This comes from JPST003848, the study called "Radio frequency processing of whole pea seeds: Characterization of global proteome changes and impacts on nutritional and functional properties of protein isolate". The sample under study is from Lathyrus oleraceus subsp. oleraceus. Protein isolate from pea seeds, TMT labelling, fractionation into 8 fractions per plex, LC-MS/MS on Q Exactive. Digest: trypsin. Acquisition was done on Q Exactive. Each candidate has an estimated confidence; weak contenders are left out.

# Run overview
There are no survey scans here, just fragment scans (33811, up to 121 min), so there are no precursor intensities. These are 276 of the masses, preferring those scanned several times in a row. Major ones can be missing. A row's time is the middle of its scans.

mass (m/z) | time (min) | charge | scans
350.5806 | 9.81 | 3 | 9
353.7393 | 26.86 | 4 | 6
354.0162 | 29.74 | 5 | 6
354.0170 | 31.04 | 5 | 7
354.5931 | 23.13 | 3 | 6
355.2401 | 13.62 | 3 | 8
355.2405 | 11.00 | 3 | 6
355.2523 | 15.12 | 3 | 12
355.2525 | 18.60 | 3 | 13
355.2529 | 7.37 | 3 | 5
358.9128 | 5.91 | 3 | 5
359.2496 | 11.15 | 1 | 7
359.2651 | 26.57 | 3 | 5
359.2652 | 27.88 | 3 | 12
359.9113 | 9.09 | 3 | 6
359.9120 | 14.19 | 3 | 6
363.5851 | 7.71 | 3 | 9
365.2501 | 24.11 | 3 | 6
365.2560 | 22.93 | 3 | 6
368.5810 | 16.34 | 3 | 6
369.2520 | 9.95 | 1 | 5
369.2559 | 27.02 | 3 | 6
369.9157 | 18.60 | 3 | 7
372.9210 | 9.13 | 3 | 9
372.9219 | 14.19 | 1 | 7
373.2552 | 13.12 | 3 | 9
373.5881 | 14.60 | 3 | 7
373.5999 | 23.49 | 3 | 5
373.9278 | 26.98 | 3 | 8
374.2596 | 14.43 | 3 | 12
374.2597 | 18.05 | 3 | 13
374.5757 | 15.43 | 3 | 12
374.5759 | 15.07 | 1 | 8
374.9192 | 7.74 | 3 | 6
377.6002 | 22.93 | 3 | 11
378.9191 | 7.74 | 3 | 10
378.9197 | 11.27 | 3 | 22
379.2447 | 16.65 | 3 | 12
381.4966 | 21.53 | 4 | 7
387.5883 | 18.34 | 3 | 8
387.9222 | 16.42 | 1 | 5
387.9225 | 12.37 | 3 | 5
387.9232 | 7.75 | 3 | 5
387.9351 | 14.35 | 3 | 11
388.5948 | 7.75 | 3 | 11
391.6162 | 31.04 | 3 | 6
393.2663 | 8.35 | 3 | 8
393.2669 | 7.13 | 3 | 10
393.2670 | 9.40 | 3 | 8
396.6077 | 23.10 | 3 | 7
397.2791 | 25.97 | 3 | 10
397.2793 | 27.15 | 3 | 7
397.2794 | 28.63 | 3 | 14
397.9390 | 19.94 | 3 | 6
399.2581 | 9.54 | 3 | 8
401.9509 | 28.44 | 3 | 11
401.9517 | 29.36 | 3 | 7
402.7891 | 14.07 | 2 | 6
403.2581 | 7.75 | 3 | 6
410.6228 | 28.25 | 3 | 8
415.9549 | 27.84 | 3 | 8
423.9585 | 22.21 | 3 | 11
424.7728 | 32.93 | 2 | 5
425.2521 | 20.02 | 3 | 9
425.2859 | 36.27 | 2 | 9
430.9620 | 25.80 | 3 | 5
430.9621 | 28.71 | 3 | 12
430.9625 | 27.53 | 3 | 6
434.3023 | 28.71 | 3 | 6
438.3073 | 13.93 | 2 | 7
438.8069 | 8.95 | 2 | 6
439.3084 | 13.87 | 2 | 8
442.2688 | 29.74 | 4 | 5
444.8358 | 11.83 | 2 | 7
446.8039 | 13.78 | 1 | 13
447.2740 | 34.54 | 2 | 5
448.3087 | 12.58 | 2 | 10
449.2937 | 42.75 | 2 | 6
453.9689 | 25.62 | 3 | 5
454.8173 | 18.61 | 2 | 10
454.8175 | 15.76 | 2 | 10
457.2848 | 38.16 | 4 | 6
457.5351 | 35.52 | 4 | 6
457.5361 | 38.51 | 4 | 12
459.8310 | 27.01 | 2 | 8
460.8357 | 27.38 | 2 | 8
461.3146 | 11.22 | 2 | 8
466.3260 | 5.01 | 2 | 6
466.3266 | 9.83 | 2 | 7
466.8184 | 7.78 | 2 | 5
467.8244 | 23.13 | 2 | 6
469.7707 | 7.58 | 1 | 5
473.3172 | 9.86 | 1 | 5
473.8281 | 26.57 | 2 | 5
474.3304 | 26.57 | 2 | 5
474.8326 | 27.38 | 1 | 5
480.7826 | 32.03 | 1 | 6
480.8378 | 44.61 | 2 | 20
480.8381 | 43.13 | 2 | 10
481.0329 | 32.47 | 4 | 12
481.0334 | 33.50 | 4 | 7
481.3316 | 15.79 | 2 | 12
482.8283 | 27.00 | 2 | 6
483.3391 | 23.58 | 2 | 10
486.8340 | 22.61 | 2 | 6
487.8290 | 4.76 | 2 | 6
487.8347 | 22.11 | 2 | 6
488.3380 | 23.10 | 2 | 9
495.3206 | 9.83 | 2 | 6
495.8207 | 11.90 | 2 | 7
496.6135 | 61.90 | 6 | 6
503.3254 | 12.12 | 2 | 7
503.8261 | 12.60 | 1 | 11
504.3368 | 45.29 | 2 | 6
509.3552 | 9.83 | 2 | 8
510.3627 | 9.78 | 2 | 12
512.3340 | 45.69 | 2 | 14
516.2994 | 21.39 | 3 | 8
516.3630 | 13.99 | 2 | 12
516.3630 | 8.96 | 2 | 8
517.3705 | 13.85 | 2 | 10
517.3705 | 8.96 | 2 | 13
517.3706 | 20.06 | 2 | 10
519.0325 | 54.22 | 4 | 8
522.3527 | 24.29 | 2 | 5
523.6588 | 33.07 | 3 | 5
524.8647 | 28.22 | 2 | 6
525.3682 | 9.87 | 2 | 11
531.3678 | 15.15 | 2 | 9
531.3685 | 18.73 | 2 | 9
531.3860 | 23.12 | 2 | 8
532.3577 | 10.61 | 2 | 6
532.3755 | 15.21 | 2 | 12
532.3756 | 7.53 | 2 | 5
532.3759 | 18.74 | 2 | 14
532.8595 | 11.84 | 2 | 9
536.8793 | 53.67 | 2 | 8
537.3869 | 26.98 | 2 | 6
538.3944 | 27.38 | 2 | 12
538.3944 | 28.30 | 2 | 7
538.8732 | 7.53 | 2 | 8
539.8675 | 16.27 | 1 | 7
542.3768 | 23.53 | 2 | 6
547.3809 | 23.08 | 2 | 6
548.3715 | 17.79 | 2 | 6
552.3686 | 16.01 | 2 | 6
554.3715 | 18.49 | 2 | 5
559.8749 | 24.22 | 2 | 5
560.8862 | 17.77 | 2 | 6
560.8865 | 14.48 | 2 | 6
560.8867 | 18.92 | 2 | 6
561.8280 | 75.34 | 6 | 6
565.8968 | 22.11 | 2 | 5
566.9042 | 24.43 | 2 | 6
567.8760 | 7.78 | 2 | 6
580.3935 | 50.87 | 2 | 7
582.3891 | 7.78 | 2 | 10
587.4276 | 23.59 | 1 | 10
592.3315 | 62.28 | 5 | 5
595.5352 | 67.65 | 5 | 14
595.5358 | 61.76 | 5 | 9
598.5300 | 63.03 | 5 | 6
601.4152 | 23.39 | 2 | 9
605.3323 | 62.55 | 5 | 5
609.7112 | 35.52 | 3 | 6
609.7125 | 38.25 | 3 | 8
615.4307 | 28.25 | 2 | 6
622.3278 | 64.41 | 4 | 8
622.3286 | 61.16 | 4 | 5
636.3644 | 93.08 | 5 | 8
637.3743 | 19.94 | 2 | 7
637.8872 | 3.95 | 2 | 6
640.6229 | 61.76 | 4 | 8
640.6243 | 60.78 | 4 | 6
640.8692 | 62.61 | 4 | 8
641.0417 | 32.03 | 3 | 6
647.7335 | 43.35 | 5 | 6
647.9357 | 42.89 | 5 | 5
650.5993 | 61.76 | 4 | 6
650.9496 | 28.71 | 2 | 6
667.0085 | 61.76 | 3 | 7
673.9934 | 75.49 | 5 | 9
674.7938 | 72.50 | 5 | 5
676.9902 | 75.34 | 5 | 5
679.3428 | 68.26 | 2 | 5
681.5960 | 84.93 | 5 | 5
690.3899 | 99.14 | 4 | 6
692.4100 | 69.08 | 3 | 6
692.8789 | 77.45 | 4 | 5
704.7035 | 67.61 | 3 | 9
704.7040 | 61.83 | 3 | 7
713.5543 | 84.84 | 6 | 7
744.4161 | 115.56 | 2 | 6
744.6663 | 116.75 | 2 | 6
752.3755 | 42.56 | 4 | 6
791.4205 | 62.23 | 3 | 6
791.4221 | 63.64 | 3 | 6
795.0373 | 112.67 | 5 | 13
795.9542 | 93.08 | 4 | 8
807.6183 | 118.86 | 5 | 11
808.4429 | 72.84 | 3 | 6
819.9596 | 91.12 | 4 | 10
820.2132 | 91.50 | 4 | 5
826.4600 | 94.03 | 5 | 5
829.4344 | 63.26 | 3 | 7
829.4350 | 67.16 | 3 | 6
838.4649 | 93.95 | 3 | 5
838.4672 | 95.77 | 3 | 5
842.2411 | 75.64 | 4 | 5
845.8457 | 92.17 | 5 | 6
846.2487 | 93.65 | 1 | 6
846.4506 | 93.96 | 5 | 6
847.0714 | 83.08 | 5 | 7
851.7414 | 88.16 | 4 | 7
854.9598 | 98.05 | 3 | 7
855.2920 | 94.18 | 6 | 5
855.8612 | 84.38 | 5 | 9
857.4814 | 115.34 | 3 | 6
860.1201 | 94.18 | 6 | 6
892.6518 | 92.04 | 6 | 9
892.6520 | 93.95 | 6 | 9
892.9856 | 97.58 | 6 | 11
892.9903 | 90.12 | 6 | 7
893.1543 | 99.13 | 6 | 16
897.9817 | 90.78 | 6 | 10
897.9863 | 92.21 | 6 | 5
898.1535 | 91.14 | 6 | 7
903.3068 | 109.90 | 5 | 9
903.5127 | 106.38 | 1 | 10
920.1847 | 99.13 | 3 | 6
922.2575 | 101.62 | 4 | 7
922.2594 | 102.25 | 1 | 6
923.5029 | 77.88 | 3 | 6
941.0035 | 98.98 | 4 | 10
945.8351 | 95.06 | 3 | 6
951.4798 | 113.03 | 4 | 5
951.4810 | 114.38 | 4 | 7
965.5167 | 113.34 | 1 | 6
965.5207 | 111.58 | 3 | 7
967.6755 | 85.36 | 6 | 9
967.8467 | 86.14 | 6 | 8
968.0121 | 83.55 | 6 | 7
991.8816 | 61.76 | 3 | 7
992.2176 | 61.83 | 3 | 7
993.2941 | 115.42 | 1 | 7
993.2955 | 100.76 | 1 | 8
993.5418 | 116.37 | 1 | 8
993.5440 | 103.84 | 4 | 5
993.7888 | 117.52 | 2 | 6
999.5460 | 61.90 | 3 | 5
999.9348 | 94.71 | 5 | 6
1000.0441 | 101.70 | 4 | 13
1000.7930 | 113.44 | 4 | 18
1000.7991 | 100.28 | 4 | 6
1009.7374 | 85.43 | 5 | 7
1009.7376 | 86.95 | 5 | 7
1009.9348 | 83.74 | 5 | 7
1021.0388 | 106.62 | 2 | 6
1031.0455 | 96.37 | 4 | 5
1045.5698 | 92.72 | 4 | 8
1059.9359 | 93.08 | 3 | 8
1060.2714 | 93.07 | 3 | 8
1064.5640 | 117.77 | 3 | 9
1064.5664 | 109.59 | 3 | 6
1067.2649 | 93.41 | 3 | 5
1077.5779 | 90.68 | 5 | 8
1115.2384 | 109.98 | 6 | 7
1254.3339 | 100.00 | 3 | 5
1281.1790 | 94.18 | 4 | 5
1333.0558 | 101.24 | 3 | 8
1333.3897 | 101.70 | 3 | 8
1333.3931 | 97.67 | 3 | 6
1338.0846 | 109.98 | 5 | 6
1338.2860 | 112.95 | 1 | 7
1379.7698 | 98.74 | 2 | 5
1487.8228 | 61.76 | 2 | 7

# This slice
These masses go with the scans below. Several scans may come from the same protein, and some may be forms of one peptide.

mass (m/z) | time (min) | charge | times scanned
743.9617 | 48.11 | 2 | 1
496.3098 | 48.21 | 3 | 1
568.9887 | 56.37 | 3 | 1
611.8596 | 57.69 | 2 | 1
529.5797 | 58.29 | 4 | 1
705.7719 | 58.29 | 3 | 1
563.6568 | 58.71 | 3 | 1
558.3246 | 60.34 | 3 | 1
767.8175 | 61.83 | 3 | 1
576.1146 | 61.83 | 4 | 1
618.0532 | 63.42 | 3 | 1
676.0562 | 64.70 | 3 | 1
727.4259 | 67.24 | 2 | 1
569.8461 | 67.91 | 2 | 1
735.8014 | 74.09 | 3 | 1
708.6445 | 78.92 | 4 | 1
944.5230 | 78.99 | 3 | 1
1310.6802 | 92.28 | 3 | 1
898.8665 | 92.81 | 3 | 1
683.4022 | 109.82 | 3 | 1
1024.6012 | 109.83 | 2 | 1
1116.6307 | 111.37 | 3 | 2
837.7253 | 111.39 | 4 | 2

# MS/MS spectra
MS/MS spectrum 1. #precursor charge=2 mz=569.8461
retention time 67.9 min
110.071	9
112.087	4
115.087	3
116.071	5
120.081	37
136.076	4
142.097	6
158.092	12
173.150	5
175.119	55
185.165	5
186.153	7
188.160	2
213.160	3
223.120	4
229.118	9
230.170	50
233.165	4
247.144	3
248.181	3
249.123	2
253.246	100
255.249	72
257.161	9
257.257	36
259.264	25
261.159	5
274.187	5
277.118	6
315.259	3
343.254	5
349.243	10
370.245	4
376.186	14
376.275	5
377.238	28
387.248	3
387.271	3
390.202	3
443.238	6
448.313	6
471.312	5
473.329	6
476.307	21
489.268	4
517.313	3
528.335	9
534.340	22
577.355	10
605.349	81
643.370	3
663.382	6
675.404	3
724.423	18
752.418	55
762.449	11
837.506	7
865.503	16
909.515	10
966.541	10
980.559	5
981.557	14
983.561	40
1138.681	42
Sequence: [TMT6plex]-FVEFLVR
Probability: 99%
Fragment assignments:
- imm. R-NH3, 112.087
- imm. F, 120.081
- y1-NH3, 158.092
- y1, 175.119
- internal LV-CO, 185.165
- internal LV, 213.160
- internal VE, 229.118
- cleaved tag, 230.170
- internal FL-CO, 233.165
- internal EF-CO, 249.123
- y2-NH3, 257.161
- internal FL, 261.159
- y2, 274.187
- internal EF, 277.118
- a1, 349.243
- y3-NH3, 370.245
- internal VEF, 376.186
- b1, 377.238
- y3, 387.271
- internal EFL, 390.202
- a2, 448.313
- b2, 476.307
- internal VEFL, 489.268
- y4-NH3, 517.313
- y4, 534.340
- a3, 577.355
- b3, 605.349
- y5, 663.382
- a4, 724.423
- b4, 752.418
- y6, 762.449
- a5, 837.506
- b5, 865.503
- precursor, 1138.681

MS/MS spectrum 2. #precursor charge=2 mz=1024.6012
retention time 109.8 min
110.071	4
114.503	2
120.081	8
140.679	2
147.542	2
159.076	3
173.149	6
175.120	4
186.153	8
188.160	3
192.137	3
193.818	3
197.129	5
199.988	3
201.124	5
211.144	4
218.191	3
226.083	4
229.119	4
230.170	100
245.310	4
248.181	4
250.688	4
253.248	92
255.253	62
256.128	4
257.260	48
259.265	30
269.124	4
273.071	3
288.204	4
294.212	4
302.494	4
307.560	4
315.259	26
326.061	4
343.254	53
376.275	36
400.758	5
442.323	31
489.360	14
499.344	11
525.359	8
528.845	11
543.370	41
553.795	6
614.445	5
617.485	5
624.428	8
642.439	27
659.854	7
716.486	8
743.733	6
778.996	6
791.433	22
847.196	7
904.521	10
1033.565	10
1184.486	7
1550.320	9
Sequence: [+229.1629]-IVTVC[+45.9877]LEGLENILK[+229.1629]
Probability: 90%
Fragment assignments:
- cleaved tag, 230.170
- a1, 315.259
- b1, 343.254
- y1, 376.275
- b2, 442.323
- y2, 489.360
- b3-H2O, 525.359
- b3, 543.370
- a4, 614.445
- b4-H2O, 624.428
- b4, 642.439
- y4, 716.486
- b5, 791.433
- b6, 904.521
- b7, 1033.565

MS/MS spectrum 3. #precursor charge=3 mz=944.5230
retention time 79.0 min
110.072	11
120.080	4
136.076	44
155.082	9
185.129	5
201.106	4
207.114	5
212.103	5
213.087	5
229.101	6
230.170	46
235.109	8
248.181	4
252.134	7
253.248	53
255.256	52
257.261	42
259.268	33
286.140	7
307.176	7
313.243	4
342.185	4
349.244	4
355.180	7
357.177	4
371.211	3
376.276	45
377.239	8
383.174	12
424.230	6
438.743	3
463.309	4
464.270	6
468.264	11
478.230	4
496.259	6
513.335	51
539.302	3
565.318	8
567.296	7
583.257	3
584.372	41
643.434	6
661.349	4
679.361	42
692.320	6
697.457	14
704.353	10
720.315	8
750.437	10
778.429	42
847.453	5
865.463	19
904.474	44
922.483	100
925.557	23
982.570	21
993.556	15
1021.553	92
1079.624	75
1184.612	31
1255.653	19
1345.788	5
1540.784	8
Sequence: [TMT6plex]-FSTNVSGVYAIGDVIPGPMLAHK[TMT6plex]
Probability: 99%
Fragment assignments:
- imm. H, 110.072
- imm. F, 120.080
- imm. Y, 136.076
- internal PG, 155.082
- internal AI, 185.129
- internal PM-CO, 201.106
- internal YA-CO, 207.114
- internal PM, 229.101
- cleaved tag, 230.170
- internal YA, 235.109
- internal PGP, 252.134
- internal IGD, 286.140
- internal PML, 342.185
- a1, 349.244
- internal AIGD, 357.177
- y1, 376.276
- b1, 377.239
- internal PGPM, 383.174
- b2, 464.270
- internal PGPML, 496.259
- y2, 513.335
- b3, 565.318
- internal PGPMLA, 567.296
- y3, 584.372
- b4-H2O, 661.349
- b4, 679.361
- y4, 697.457
- a5, 750.437
- b5, 778.429
- b6-H2O, 847.453
- b6, 865.463
- b7-H2O, 904.474
- b7, 922.483
- y6, 925.557
- y7, 982.570
- a8, 993.556
- b8, 1021.553
- y8, 1079.624
- b9, 1184.612
- b10, 1255.653
- b13, 1540.784

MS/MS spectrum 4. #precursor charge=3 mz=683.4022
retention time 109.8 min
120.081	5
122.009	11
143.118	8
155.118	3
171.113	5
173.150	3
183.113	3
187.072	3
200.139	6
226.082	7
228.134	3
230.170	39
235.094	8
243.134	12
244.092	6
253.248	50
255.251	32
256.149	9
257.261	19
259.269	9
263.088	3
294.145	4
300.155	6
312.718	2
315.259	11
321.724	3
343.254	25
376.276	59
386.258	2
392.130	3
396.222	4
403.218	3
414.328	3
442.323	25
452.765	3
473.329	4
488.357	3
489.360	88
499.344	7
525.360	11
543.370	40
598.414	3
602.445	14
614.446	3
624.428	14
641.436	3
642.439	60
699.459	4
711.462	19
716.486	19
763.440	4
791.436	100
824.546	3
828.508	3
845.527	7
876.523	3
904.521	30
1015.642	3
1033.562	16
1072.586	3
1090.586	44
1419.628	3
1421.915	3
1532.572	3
Same neutral mass as scan 2, at another charge and at about the same time. The peaks in common include scan 2's b3, b4, b5, b6, b7, y1, y2 and y4.
Sequence: [+229.1629]-IVTVC[+45.9877]LEGLENILK[+229.1629]
Probability: 90%
Fragment assignments:
- internal GL-CO, 143.118
- internal GL, 171.113
- internal EG, 187.072
- internal NI-CO, 200.139
- internal EN-H2O, 226.082
- internal NI, 228.134
- cleaved tag, 230.170
- internal C[+45.9877]L-CO, 235.094
- internal LE, 243.134
- internal EN, 244.092
- internal C[+45.9877]L, 263.088
- internal LEG, 300.155
- a1, 315.259
- b1, 343.254
- y1, 376.276
- internal C[+45.9877]LE, 392.130
- a2, 414.328
- b2, 442.323
- y2, 489.360
- b3-H2O, 525.360
- b3, 543.370
- y3, 602.445
- a4, 614.446
- b4-H2O, 624.428
- b4, 642.439
- y4-NH3, 699.459
- y4, 716.486
- a5, 763.440
- b5, 791.436
- y5-NH3, 828.508
- y5, 845.527
- a6, 876.523
- b6, 904.521
- y7, 1015.642
- b7, 1033.562
- b8, 1090.586

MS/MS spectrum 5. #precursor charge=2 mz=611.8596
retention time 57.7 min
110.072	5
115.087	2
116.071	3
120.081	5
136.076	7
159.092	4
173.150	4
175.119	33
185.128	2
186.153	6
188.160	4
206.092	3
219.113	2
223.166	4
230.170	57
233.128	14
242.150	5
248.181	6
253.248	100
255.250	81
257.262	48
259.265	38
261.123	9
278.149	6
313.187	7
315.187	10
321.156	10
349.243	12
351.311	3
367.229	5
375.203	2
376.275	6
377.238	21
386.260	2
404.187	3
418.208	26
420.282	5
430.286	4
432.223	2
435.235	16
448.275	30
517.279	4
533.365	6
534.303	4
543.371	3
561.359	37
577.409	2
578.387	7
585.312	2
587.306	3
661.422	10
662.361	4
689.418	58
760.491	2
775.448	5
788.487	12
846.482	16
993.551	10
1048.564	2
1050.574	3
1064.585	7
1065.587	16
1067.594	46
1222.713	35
Sequence: [TMT6plex]-FALQVPYR
Probability: 99%
Fragment assignments:
- imm. F, 120.081
- imm. Y, 136.076
- y1, 175.119
- cleaved tag, 230.170
- internal ALQ, 313.187
- y2-NH3, 321.156
- a1, 349.243
- b1, 377.238
- y3-NH3, 418.208
- a2, 420.282
- y3, 435.235
- b2, 448.275
- y4-NH3, 517.279
- a3, 533.365
- y4, 534.303
- b3, 561.359
- a4, 661.422
- y5, 662.361
- b4, 689.418
- a5, 760.491
- y6, 775.448
- b5, 788.487
- y7, 846.482
- precursor, 1222.713

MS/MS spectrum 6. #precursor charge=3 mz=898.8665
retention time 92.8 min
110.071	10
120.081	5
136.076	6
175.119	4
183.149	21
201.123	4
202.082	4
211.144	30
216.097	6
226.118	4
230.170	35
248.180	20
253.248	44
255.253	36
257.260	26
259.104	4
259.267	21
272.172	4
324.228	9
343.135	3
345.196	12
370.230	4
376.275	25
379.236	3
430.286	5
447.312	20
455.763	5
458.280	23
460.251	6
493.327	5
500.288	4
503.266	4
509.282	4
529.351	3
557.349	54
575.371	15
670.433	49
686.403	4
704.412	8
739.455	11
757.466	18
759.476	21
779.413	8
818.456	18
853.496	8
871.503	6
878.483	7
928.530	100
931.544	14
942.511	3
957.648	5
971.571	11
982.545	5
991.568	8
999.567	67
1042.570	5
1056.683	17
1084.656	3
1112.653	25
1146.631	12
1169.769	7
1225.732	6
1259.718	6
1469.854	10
Sequence: [TMT6plex]-DLVLSNGALIPLLSQLNEQAK[TMT6plex]
Probability: 99%
Fragment assignments:
- internal IP-CO, 183.149
- internal LS, 201.123
- internal SN, 202.082
- internal IP, 211.144
- internal SQ, 216.097
- cleaved tag, 230.170
- internal SNG, 259.104
- internal LIP, 324.228
- b1, 345.196
- y1, 376.275
- a2, 430.286
- y2, 447.312
- b2, 458.280
- a3, 529.351
- b3, 557.349
- y3, 575.371
- b4, 670.433
- y4-H2O, 686.403
- y4, 704.412
- b5-H2O, 739.455
- b5, 757.466
- y5, 818.456
- b6-H2O, 853.496
- b6, 871.503
- b7, 928.530
- y6, 931.544
- a8, 971.571
- b8-NH3, 982.545
- b8, 999.567
- y7-NH3, 1042.570
- a9, 1084.656
- b9, 1112.653
- y8, 1146.631
- b10, 1225.732
- y9, 1259.718
- y11, 1469.854

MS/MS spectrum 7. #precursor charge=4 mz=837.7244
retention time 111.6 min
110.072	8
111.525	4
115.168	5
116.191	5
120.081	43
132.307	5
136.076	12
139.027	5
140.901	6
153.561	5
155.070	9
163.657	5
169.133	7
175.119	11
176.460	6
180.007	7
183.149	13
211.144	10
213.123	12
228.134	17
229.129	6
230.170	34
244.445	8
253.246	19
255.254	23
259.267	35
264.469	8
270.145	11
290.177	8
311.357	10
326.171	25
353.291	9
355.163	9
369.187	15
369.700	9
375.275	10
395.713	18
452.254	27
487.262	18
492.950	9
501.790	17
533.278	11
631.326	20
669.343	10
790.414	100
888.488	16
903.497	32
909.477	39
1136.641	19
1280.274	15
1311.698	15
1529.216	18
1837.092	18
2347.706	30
Sequence: [TMT6plex]-TSDSVALVIGVTGIVGNSLAEILPLPDTPGGR
Probability: 60%
Fragment assignments:
- y1, 175.119
- cleaved tag, 230.170
- internal LPD, 326.171
- y4-NH3, 369.187
- y5, 487.262
- b3, 533.278
- b6, 790.414
- b7, 903.497
- y9, 909.477

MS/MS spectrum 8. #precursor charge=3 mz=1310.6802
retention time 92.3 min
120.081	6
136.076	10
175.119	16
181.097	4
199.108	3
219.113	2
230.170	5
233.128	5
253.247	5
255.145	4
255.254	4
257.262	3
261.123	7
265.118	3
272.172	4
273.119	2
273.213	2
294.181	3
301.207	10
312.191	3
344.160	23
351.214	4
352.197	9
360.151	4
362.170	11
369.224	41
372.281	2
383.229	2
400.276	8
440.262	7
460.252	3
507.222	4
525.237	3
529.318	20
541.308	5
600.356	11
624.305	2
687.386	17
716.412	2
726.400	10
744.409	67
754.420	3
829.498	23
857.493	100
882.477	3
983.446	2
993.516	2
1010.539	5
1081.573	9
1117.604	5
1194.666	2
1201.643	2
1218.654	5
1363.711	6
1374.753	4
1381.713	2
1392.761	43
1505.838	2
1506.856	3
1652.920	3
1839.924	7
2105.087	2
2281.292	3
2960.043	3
Sequence: [TMT6plex]-AVEASGIPYTYVSSNAFAGYFLPTLAQQNVTAPPR
Probability: 99%
Fragment assignments:
- imm. F, 120.081
- imm. Y, 136.076
- y1, 175.119
- internal PT-H2O, 181.097
- internal PT, 199.108
- internal AF, 219.113
- cleaved tag, 230.170
- internal PY-CO, 233.128
- y2-NH3, 255.145
- internal PY, 261.123
- internal YT, 265.118
- y2, 272.172
- internal SNA, 273.119
- a1, 273.213
- internal LPT-H2O, 294.181
- b1, 301.207
- internal LPT, 312.191
- internal PYT-H2O, 344.160
- y3-H2O, 351.214
- y3-NH3, 352.197
- internal SSNA, 360.151
- internal PYT, 362.170
- y3, 369.224
- a2, 372.281
- internal PTLA, 383.229
- b2, 400.276
- y4, 440.262
- internal PYTY, 525.237
- b3, 529.318
- y5, 541.308
- b4, 600.356
- internal PYTYV, 624.305
- b5, 687.386
- a6, 716.412
- b6-H2O, 726.400
- b6, 744.409
- y7, 754.420
- a7, 829.498
- b7, 857.493
- y8, 882.477
- y9-NH3, 993.516
- y9, 1010.539
- y10, 1081.573
- b9, 1117.604
- y11, 1194.666
- b10, 1218.654
- b11-H2O, 1363.711
- y13-H2O, 1374.753
- b11, 1381.713
- y13, 1392.761
- y14, 1505.838
- y15, 1652.920
- b16, 1839.924

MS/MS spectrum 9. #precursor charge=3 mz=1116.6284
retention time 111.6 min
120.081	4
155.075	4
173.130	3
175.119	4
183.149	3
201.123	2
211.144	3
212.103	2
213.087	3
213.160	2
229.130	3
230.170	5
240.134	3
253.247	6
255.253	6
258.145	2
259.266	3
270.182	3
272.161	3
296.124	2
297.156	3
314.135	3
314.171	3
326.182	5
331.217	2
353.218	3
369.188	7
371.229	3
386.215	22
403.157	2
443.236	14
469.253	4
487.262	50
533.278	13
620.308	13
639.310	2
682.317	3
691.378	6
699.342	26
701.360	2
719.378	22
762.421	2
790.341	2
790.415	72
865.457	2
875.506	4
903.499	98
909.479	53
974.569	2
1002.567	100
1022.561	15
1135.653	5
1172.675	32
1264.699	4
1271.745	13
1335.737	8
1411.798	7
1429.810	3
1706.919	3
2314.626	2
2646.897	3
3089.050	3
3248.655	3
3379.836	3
Sequence: [TMT6plex]-TSDSVALVIGVTGIVGNSLAEILPLPDTPGGR
Probability: 99%
Fragment assignments:
- internal VT-CO, 173.130
- y1, 175.119
- internal LP-CO, 183.149
- internal VT, 201.123
- internal LP, 211.144
- internal PGG, 212.103
- internal PD, 213.087
- internal LV, 213.160
- cleaved tag, 230.170
- internal SVA-H2O, 240.134
- internal SVA, 258.145
- internal VIG, 270.182
- internal TGI, 272.161
- internal PDT-H2O, 296.124
- internal PDT, 314.135
- internal LAE, 314.171
- b1, 331.217
- y4-NH3, 369.188
- internal SVAL, 371.229
- y4, 386.215
- y5-H2O, 469.253
- y5, 487.262
- b3, 533.278
- b4, 620.308
- y7-NH3, 682.317
- a5, 691.378
- y7, 699.342
- b5, 719.378
- a6, 762.421
- b6, 790.415
- a7, 875.506
- b7, 903.499
- y9, 909.479
- a8, 974.569
- b8, 1002.567
- y10, 1022.561
- y11, 1135.653
- b10, 1172.675
- y12, 1264.699
- b11, 1271.745
- y13, 1335.737
- b13-H2O, 1411.798
- b13, 1429.810
- y17, 1706.919

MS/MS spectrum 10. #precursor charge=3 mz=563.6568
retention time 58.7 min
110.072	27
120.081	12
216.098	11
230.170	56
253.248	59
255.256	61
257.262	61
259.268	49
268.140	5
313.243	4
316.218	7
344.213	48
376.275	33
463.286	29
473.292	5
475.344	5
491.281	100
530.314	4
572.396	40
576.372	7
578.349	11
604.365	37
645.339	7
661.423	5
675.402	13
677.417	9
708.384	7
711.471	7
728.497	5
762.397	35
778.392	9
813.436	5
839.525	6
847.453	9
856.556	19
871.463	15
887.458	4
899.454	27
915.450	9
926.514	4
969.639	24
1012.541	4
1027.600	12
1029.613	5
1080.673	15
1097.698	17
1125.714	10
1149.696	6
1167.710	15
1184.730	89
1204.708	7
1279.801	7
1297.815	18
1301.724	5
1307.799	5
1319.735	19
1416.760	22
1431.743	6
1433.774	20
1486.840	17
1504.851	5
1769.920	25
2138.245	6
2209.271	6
Sequence: [TMT6plex]-FNVGDHLVW[Oxidation]K[TMT6plex]
Probability: 90%
Fragment assignments:
- imm. H, 110.072
- imm. F, 120.081
- cleaved tag, 230.170
- y1, 376.275
- a2, 463.286
- b2, 491.281
- y2, 578.349
- y3, 677.417
- b5, 762.397
- a6, 871.463
- b6, 899.454
- b7, 1012.541

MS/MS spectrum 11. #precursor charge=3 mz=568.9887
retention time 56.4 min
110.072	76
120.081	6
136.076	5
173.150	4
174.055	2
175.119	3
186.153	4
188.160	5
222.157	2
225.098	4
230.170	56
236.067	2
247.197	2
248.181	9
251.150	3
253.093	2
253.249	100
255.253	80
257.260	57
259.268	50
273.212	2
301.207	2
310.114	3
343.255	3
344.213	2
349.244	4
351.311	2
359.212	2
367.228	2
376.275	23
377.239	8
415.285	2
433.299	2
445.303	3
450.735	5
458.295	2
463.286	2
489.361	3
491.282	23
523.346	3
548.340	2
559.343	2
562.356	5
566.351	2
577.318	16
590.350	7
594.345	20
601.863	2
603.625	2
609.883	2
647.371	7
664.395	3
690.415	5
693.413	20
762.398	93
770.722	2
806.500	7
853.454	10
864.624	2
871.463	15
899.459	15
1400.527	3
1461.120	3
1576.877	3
Against scan 10, this peptide measures about 16.00 Da heavier. Recurring here: scan 10's b2, b5, b6 and y1. Shifted by that mass: scan 10's y2 to 594.345, y3 to 693.413.
Sequence: [TMT6plex]-FNVGDHLVW[Dioxidation]K[TMT6plex]
Probability: 90%
Fragment assignments:
- imm. H, 110.072
- imm. F, 120.081
- internal DH-CO, 225.098
- cleaved tag, 230.170
- internal HL, 251.150
- internal DH, 253.093
- internal GDH, 310.114
- a1, 349.244
- y1, 376.275
- b1, 377.239
- a2, 463.286
- b2, 491.282
- a3, 562.356
- y2-NH3, 577.318
- b3, 590.350
- y2, 594.345
- b4, 647.371
- y3, 693.413
- b5, 762.398
- y4, 806.500
- a6, 871.463
- b6, 899.459

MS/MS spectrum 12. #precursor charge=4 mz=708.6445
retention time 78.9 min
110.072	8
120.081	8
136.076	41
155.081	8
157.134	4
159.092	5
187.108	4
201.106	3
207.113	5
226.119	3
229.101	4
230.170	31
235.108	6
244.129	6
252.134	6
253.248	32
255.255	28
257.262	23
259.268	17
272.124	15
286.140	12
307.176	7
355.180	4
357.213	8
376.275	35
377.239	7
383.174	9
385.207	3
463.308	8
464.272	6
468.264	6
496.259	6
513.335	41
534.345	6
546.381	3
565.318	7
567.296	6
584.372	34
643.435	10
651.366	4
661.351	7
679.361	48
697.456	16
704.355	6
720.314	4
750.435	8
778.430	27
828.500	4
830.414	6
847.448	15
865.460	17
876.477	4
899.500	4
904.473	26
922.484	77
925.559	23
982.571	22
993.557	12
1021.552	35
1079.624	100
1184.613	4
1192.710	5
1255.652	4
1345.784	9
Same neutral mass as scan 3, in a different charge state and at about the same time. Recurring here: scan 3's b9, b10, y1, y2, y3, y4, y7 and y8.
Sequence: [TMT6plex]-FSTNVSGVYAIGDVIPGPMLAHK[TMT6plex]
Probability: 99%
Fragment assignments:
- imm. H, 110.072
- imm. F, 120.081
- imm. Y, 136.076
- internal PG, 155.081
- internal VS, 187.108
- internal PM-CO, 201.106
- internal YA-CO, 207.113
- internal VSG-H2O, 226.119
- internal PM, 229.101
- cleaved tag, 230.170
- internal YA, 235.108
- internal VSG, 244.129
- internal PGP, 252.134
- internal GDV, 272.124
- internal IGD, 286.140
- y1, 376.275
- b1, 377.239
- internal PGPM, 383.174
- internal IGDV, 385.207
- b2, 464.272
- internal PGPML, 496.259
- y2, 513.335
- b3, 565.318
- internal PGPMLA, 567.296
- y3, 584.372
- a4, 651.366
- b4-H2O, 661.351
- b4, 679.361
- y4, 697.456
- a5, 750.435
- b5, 778.430
- y5, 828.500
- b6-H2O, 847.448
- b6, 865.460
- b7-H2O, 904.473
- b7, 922.484
- y7, 982.571
- a8, 993.557
- b8, 1021.552
- y8, 1079.624
- b9, 1184.613
- y9, 1192.710
- b10, 1255.652

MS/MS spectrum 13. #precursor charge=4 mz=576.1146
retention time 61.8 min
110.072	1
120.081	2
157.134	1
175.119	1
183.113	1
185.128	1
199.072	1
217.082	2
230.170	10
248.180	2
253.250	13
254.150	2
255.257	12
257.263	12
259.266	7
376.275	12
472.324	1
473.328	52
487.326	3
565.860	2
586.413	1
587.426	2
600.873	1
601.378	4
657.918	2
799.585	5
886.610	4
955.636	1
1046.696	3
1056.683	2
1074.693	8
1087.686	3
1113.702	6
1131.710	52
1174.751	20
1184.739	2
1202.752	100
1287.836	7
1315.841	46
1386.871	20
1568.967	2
Sequence: [TMT6plex]-K[TMT6plex]IVSSTGALALSEIPK[TMT6plex]
Probability: 99%
Fragment assignments:
- internal AL-CO, 157.134
- internal AL, 185.128
- internal SE-H2O, 199.072
- internal SE, 217.082
- cleaved tag, 230.170
- y1, 376.275
- y2, 473.328
- b5++, 487.326
- y3, 586.413
- b1, 587.426
- b3, 799.585
- b4, 886.610
- b5-H2O, 955.636
- a6, 1046.696
- b6-H2O, 1056.683
- b6, 1074.693
- b7-H2O, 1113.702
- b7, 1131.710
- a8, 1174.751
- b8-H2O, 1184.739
- b8, 1202.752
- a9, 1287.836
- b9, 1315.841
- b10, 1386.871
- b12-H2O, 1568.967

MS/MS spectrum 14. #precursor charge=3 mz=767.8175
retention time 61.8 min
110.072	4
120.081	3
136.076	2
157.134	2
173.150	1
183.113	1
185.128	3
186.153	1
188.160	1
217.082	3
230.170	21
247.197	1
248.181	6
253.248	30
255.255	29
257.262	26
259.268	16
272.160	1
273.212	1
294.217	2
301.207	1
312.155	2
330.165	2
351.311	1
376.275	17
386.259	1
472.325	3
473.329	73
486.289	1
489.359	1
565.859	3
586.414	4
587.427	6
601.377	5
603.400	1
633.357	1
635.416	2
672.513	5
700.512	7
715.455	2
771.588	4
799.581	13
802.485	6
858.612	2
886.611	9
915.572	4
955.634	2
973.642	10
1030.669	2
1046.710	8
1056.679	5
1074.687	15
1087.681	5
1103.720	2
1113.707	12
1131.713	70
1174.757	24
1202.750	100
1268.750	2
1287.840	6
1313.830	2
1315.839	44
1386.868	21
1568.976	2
The same neutral mass as scan 13, at another charge and at about the same time. The peaks in common include that scan's b6, b7, b8, b9, b10, y1, y2 and y3.
Sequence: [TMT6plex]-K[TMT6plex]IVSSTGALALSEIPK[TMT6plex]
Probability: 99%
Fragment assignments:
- internal AL-CO, 157.134
- internal AL, 185.128
- internal SE, 217.082
- cleaved tag, 230.170
- internal ALS, 272.160
- b1++, 294.217
- internal LSE-H2O, 312.155
- internal LSE, 330.165
- y1, 376.275
- y2, 473.329
- y3, 586.414
- b1, 587.427
- a2, 672.513
- b2, 700.512
- y4, 715.455
- a3, 771.588
- b3, 799.581
- y5, 802.485
- a4, 858.612
- b4, 886.611
- y6, 915.572
- b5-H2O, 955.634
- b5, 973.642
- b6-H2O, 1056.679
- b6, 1074.687
- a7, 1103.720
- b7-H2O, 1113.707
- b7, 1131.713
- a8, 1174.757
- b8, 1202.750
- a9, 1287.840
- b9, 1315.839
- b10, 1386.868
- b12-H2O, 1568.976

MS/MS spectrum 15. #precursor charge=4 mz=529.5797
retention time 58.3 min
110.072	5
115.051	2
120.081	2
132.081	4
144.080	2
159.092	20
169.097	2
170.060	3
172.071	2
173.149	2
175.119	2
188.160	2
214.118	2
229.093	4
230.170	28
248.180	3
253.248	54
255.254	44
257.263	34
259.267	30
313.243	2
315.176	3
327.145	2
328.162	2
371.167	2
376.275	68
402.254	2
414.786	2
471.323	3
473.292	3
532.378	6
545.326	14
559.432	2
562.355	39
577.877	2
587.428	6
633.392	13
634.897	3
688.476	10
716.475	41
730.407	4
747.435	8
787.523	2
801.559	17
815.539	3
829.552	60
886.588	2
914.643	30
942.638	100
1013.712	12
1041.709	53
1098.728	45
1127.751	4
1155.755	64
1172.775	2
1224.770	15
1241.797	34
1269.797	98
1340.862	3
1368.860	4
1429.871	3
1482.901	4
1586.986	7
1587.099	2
Sequence: [TMT6plex]-K[TMT6plex]ELLVGGNVNAWK[TMT6plex]
Probability: 99%
Fragment assignments:
- internal GG, 115.051
- imm. W, 159.092
- internal GN, 172.071
- internal NV, 214.118
- internal GGN, 229.093
- cleaved tag, 230.170
- internal NVN, 328.162
- y1, 376.275
- y2-NH3, 545.326
- a1, 559.432
- y2, 562.355
- b1, 587.428
- y3, 633.392
- a2, 688.476
- b2, 716.475
- y4-NH3, 730.407
- y4, 747.435
- a3, 801.559
- b3, 829.552
- a4, 914.643
- b4, 942.638
- a5, 1013.712
- b5, 1041.709
- b6, 1098.728
- a7, 1127.751
- b7, 1155.755
- a8, 1241.797
- b8, 1269.797
- a9, 1340.862
- b9, 1368.860
- b10, 1482.901

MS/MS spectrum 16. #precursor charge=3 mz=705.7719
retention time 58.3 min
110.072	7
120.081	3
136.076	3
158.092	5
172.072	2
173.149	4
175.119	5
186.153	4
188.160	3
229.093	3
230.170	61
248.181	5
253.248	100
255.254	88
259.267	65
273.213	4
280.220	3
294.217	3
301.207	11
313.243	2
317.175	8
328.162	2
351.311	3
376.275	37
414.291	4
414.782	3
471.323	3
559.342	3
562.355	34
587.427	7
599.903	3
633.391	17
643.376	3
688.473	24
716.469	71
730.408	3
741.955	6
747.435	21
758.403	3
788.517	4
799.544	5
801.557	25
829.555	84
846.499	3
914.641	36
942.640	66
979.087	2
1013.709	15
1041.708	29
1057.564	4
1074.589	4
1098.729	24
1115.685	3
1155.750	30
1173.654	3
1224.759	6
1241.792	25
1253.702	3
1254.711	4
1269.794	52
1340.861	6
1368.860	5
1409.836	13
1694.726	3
Same neutral mass as scan 15, in a different charge state and at about the same time. The peaks in common include that scan's b6, b7, b8, b9, y1, y2, y3 and y4.
Sequence: [TMT6plex]-K[TMT6plex]ELLVGGNVNAWK[TMT6plex]
Probability: 99%
Fragment assignments:
- internal GN, 172.072
- internal GGN, 229.093
- cleaved tag, 230.170
- b1++, 294.217
- internal NVN, 328.162
- y1, 376.275
- y2, 562.355
- b1, 587.427
- y3, 633.391
- a2, 688.473
- b2, 716.469
- y4-NH3, 730.408
- b10++, 741.955
- y4, 747.435
- a3, 801.557
- b3, 829.555
- y5, 846.499
- a4, 914.641
- b4, 942.640
- a5, 1013.709
- b5, 1041.708
- y8-NH3, 1057.564
- y8, 1074.589
- b6, 1098.729
- b7, 1155.750
- y9, 1173.654
- a8, 1241.792
- b8, 1269.794
- a9, 1340.861
- b9, 1368.860

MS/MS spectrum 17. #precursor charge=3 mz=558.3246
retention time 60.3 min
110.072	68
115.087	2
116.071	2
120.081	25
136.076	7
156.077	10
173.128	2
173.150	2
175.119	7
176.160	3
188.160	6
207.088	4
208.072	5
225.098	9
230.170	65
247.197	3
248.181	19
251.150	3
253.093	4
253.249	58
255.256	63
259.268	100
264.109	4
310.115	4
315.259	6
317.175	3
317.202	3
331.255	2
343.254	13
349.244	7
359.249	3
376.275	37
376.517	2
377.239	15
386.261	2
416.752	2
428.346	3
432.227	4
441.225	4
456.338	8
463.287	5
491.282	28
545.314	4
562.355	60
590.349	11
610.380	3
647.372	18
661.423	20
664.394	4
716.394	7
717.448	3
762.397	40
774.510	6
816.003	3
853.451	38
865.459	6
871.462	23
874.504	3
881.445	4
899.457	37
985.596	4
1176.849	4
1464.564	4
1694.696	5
Against scan 10, the neutral mass is about 16.00 Da lighter. Shared peaks include scan 10's b2, b5, b6 and y1. Shifted by that mass: that scan's y2 to 562.355, y3 to 661.423.
Sequence: [TMT6plex]-FNVGDHLVWK[TMT6plex]
Probability: 99%
Fragment assignments:
- imm. H, 110.072
- imm. F, 120.081
- internal DH-CO, 225.098
- cleaved tag, 230.170
- internal HL, 251.150
- internal DH, 253.093
- internal GDH, 310.115
- a1, 349.244
- y1-NH3, 359.249
- y1, 376.275
- b1, 377.239
- b6-H2O++, 441.225
- a2, 463.287
- b2, 491.282
- y2, 562.355
- b3, 590.349
- b4, 647.372
- y3, 661.423
- b5, 762.397
- y4, 774.510
- a6, 871.462
- b6-H2O, 881.445
- b6, 899.457

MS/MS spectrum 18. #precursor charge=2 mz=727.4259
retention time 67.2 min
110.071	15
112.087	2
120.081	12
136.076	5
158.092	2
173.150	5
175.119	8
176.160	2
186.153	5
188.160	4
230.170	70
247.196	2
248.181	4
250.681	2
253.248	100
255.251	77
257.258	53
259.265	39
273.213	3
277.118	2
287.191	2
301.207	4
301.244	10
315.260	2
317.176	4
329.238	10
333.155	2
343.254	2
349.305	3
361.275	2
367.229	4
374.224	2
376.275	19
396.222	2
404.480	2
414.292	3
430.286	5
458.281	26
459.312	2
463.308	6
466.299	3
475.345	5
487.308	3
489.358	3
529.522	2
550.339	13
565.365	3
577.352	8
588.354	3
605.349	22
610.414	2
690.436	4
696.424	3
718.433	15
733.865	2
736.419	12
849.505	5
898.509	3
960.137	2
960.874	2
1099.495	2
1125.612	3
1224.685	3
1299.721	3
Sequence: [TMT6plex]-VEFLWSSK[TMT6plex]
Probability: 99%
Fragment assignments:
- imm. F, 120.081
- cleaved tag, 230.170
- a1, 301.244
- b1, 329.238
- y1, 376.275
- a2, 430.286
- b2, 458.281
- y2, 463.308
- y3, 550.339
- a3, 577.352
- b3, 605.349
- a4, 690.436
- b4, 718.433
- y4, 736.419
- y5, 849.505
- y7, 1125.612

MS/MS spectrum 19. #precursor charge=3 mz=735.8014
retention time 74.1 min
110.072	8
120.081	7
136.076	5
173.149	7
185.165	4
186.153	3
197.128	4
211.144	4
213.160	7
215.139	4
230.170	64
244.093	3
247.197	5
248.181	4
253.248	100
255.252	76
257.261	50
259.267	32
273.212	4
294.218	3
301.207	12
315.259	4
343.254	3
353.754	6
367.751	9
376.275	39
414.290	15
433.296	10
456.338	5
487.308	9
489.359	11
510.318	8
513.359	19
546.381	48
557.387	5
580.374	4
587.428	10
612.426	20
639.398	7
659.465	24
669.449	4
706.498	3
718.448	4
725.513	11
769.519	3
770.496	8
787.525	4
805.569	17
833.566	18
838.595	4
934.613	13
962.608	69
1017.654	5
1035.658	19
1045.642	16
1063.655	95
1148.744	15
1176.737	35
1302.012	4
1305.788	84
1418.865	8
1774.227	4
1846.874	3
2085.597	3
Sequence: [TMT6plex]-K[TMT6plex]FVETIELQIGLK[TMT6plex]
Probability: 99%
Fragment assignments:
- imm. F, 120.081
- internal TI-H2O, 197.128
- internal TI, 215.139
- cleaved tag, 230.170
- b1++, 294.218
- b2++, 367.751
- y1, 376.275
- y2, 489.359
- y3, 546.381
- b1, 587.428
- y4, 659.465
- a2, 706.498
- y5-NH3, 770.496
- y5, 787.525
- a3, 805.569
- b3, 833.566
- a4, 934.613
- b4, 962.608
- a5, 1035.658
- b5-H2O, 1045.642
- b5, 1063.655
- a6, 1148.744
- b6, 1176.737
- b7, 1305.788
- b8, 1418.865

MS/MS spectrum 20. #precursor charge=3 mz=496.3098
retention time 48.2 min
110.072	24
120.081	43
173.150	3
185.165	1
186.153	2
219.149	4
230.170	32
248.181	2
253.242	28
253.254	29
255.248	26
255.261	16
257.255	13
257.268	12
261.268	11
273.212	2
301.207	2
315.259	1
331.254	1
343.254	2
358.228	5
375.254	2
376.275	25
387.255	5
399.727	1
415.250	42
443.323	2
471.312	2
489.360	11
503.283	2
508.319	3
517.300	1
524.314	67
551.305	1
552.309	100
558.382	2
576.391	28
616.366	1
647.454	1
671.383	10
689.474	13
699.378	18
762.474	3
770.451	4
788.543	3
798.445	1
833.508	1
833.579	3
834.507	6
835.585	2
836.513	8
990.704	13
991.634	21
Sequence: [TMT6plex]-AGGHFVISIK[TMT6plex]
Probability: 99%
Fragment assignments:
- imm. H, 110.072
- imm. F, 120.081
- cleaved tag, 230.170
- a1, 273.212
- b1, 301.207
- b2, 358.228
- y1, 376.275
- a3, 387.255
- b6++, 399.727
- b3, 415.250
- y2, 489.360
- a4, 524.314
- b4, 552.309
- y3-H2O, 558.382
- y3, 576.391
- a5, 671.383
- y4, 689.474
- b5, 699.378
- a6, 770.451
- y5, 788.543
- b6, 798.445

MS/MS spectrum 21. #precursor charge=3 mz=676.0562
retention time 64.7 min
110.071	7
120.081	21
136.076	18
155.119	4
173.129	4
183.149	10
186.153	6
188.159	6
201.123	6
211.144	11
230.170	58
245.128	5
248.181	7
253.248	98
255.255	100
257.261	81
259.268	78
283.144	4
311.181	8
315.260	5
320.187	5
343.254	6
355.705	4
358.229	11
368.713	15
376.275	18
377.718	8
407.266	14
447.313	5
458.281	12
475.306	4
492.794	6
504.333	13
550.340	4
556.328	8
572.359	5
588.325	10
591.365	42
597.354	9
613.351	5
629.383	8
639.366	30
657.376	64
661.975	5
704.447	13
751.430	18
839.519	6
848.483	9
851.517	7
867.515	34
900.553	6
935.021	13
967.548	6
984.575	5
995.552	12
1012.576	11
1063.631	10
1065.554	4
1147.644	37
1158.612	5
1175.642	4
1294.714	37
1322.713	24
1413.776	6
Sequence: [TMT6plex]-LDRPGPFYFISGAK[TMT6plex]
Probability: 99%
Fragment assignments:
- imm. F, 120.081
- imm. Y, 136.076
- cleaved tag, 230.170
- internal RPG, 311.181
- a1, 315.260
- b1, 343.254
- y1, 376.275
- y2, 447.313
- b2, 458.281
- y3, 504.333
- b8++, 588.325
- y4, 591.365
- b3-NH3, 597.354
- y5, 704.447
- b5-NH3, 751.430
- b6-NH3, 848.483
- y6, 851.517
- b7-NH3, 995.552
- b7, 1012.576
- a8, 1147.644
- b8-NH3, 1158.612
- b8, 1175.642
- a9, 1294.714
- b9, 1322.713

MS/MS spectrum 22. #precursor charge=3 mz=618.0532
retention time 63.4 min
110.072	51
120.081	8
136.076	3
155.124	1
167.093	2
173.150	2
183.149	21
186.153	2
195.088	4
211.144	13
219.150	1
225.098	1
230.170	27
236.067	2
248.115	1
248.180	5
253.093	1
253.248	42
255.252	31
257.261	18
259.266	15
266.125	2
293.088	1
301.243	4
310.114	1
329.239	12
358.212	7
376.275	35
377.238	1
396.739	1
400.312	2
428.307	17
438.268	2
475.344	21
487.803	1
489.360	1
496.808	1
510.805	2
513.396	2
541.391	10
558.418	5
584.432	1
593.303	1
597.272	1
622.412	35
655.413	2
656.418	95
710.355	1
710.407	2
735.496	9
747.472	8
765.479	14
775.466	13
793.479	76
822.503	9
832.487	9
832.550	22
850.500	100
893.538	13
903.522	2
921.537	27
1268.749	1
Sequence: [TMT6plex]-VVIDHGAVPIFVK[TMT6plex]
Probability: 99%
Fragment assignments:
- imm. H, 110.072
- imm. F, 120.081
- internal HG-CO, 167.093
- internal PI-CO, 183.149
- internal HG, 195.088
- internal PI, 211.144
- internal DH-CO, 225.098
- cleaved tag, 230.170
- internal DH, 253.093
- internal HGA, 266.125
- a1, 301.243
- internal DHG, 310.114
- b1, 329.239
- internal PIF, 358.212
- y1, 376.275
- a2, 400.312
- b2, 428.307
- y2, 475.344
- b8++, 510.805
- a3, 513.396
- b3, 541.391
- y3, 622.412
- b4, 656.418
- y4, 735.496
- a5, 765.479
- b5-H2O, 775.466
- b5, 793.479
- a6, 822.503
- b6-H2O, 832.487
- y5, 832.550
- b6, 850.500
- a7, 893.538
- b7-H2O, 903.522
- b7, 921.537

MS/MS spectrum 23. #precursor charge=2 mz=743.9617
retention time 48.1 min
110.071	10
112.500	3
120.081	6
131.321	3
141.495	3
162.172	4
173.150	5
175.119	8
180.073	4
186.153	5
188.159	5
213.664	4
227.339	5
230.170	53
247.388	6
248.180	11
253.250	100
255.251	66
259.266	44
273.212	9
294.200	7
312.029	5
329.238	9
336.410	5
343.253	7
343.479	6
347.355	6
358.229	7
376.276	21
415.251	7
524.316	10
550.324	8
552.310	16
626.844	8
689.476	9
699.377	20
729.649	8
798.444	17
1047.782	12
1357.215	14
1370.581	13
The same neutral mass as scan 20, at another charge and at about the same time. Shared peaks include scan 20's b2, b3, b4, b5, b6, y1 and y4.
Sequence: [TMT6plex]-AGGHFVISIK[TMT6plex]
Probability: 99%
Fragment assignments:
- imm. H, 110.071
- imm. F, 120.081
- cleaved tag, 230.170
- a1, 273.212
- b2, 358.229
- y1, 376.276
- b3, 415.251
- a4, 524.316
- b4, 552.310
- y4, 689.476
- b5, 699.377
- b6, 798.444

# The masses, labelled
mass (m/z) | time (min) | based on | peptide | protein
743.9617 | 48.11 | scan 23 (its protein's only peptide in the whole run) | [TMT6plex]-AGGHFVISIK[TMT6plex] | Mediator of RNA polymerase II transcription subunit 36a (A0A9D5BI66) (rests on one peptide)
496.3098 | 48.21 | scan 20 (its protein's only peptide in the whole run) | [TMT6plex]-AGGHFVISIK[TMT6plex] | Mediator of RNA polymerase II transcription subunit 36a (A0A9D5BI66) (rests on one peptide)
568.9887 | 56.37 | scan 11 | [TMT6plex]-FNVGDHLVW[Dioxidation]K[TMT6plex] | Phytocyanin domain-containing protein (A0A9D4WNC8)
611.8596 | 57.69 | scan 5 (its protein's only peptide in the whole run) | [TMT6plex]-FALQVPYR | AB hydrolase-1 domain-containing protein (A0A9D4X193) (rests on one peptide)
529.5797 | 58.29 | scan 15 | [TMT6plex]-K[TMT6plex]ELLVGGNVNAWK[TMT6plex] | Phytocyanin domain-containing protein (A0A9D4WNC8)
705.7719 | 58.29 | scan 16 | [TMT6plex]-K[TMT6plex]ELLVGGNVNAWK[TMT6plex] | Phytocyanin domain-containing protein (A0A9D4WNC8)
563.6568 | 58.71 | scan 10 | [TMT6plex]-FNVGDHLVW[Oxidation]K[TMT6plex] | Phytocyanin domain-containing protein (A0A9D4WNC8)
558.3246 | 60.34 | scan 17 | [TMT6plex]-FNVGDHLVWK[TMT6plex] | Phytocyanin domain-containing protein (A0A9D4WNC8)
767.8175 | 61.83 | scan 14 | [TMT6plex]-K[TMT6plex]IVSSTGALALSEIPK[TMT6plex] | LPD
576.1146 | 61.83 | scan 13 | [TMT6plex]-K[TMT6plex]IVSSTGALALSEIPK[TMT6plex] | LPD
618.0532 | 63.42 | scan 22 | [TMT6plex]-VVIDHGAVPIFVK[TMT6plex] | Importin subunit alpha (A0A9D5BN01)
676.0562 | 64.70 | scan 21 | [TMT6plex]-LDRPGPFYFISGAK[TMT6plex] | Phytocyanin domain-containing protein (A0A9D4WNC8)
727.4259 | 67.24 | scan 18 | [TMT6plex]-VEFLWSSK[TMT6plex] | tyrosine--tRNA ligase (A0A9D4W5Z1)
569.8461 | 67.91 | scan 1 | [TMT6plex]-FVEFLVR | Importin subunit alpha (A0A9D5BN01)
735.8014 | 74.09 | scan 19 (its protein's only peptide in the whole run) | [TMT6plex]-K[TMT6plex]FVETIELQIGLK[TMT6plex] | Ribosomal protein (A0A9D4WTX0) (rests on one peptide)
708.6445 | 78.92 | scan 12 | [TMT6plex]-FSTNVSGVYAIGDVIPGPMLAHK[TMT6plex] | LPD
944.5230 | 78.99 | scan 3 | [TMT6plex]-FSTNVSGVYAIGDVIPGPMLAHK[TMT6plex] | LPD
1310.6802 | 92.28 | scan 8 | [TMT6plex]-AVEASGIPYTYVSSNAFAGYFLPTLAQQNVTAPPR | Phenylcoumaran benzylic ether reductase Betv6 (A0A9D5BCX8)
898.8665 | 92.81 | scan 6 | [TMT6plex]-DLVLSNGALIPLLSQLNEQAK[TMT6plex] | Importin subunit alpha (A0A9D5BN01)
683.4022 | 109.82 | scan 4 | [+229.1629]-IVTVC[+45.9877]LEGLENILK[+229.1629] | Importin subunit alpha (A0A9D5BN01)
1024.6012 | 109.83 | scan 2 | [+229.1629]-IVTVC[+45.9877]LEGLENILK[+229.1629] | Importin subunit alpha (A0A9D5BN01)
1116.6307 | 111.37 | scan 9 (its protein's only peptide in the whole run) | [TMT6plex]-TSDSVALVIGVTGIVGNSLAEILPLPDTPGGR | Mitochondrial peripheral inner membrane protein (A0A9D4WPD0) (rests on one peptide)
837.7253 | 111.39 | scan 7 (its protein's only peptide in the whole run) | [TMT6plex]-TSDSVALVIGVTGIVGNSLAEILPLPDTPGGR (uncertain) | Mitochondrial peripheral inner membrane protein (A0A9D4WPD0), if the peptide is right (rests on one peptide)

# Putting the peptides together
- Scans 1, 2, 4, 6 and 22: 4 peptides of Importin subunit alpha (KIW84_014366, A0A9D5BN01). These scans cover residues 120-126, 153-165, 194-214 and 428-441 of its 529 residues.
- Scans 3, 12, 13 and 14: 2 peptides of Dihydrolipoyl dehydrogenase, mitochondrial (LPD, P31023). These scans cover residues 194-209 and 336-358 of its 501 residues.
- Scans 10, 11, 15, 16, 17 and 21: 3 peptides of Phytocyanin domain-containing protein (KIW84_051134, A0A9D4WNC8). These scans cover residues 25-37, 55-64 and 101-114 of its 185 residues.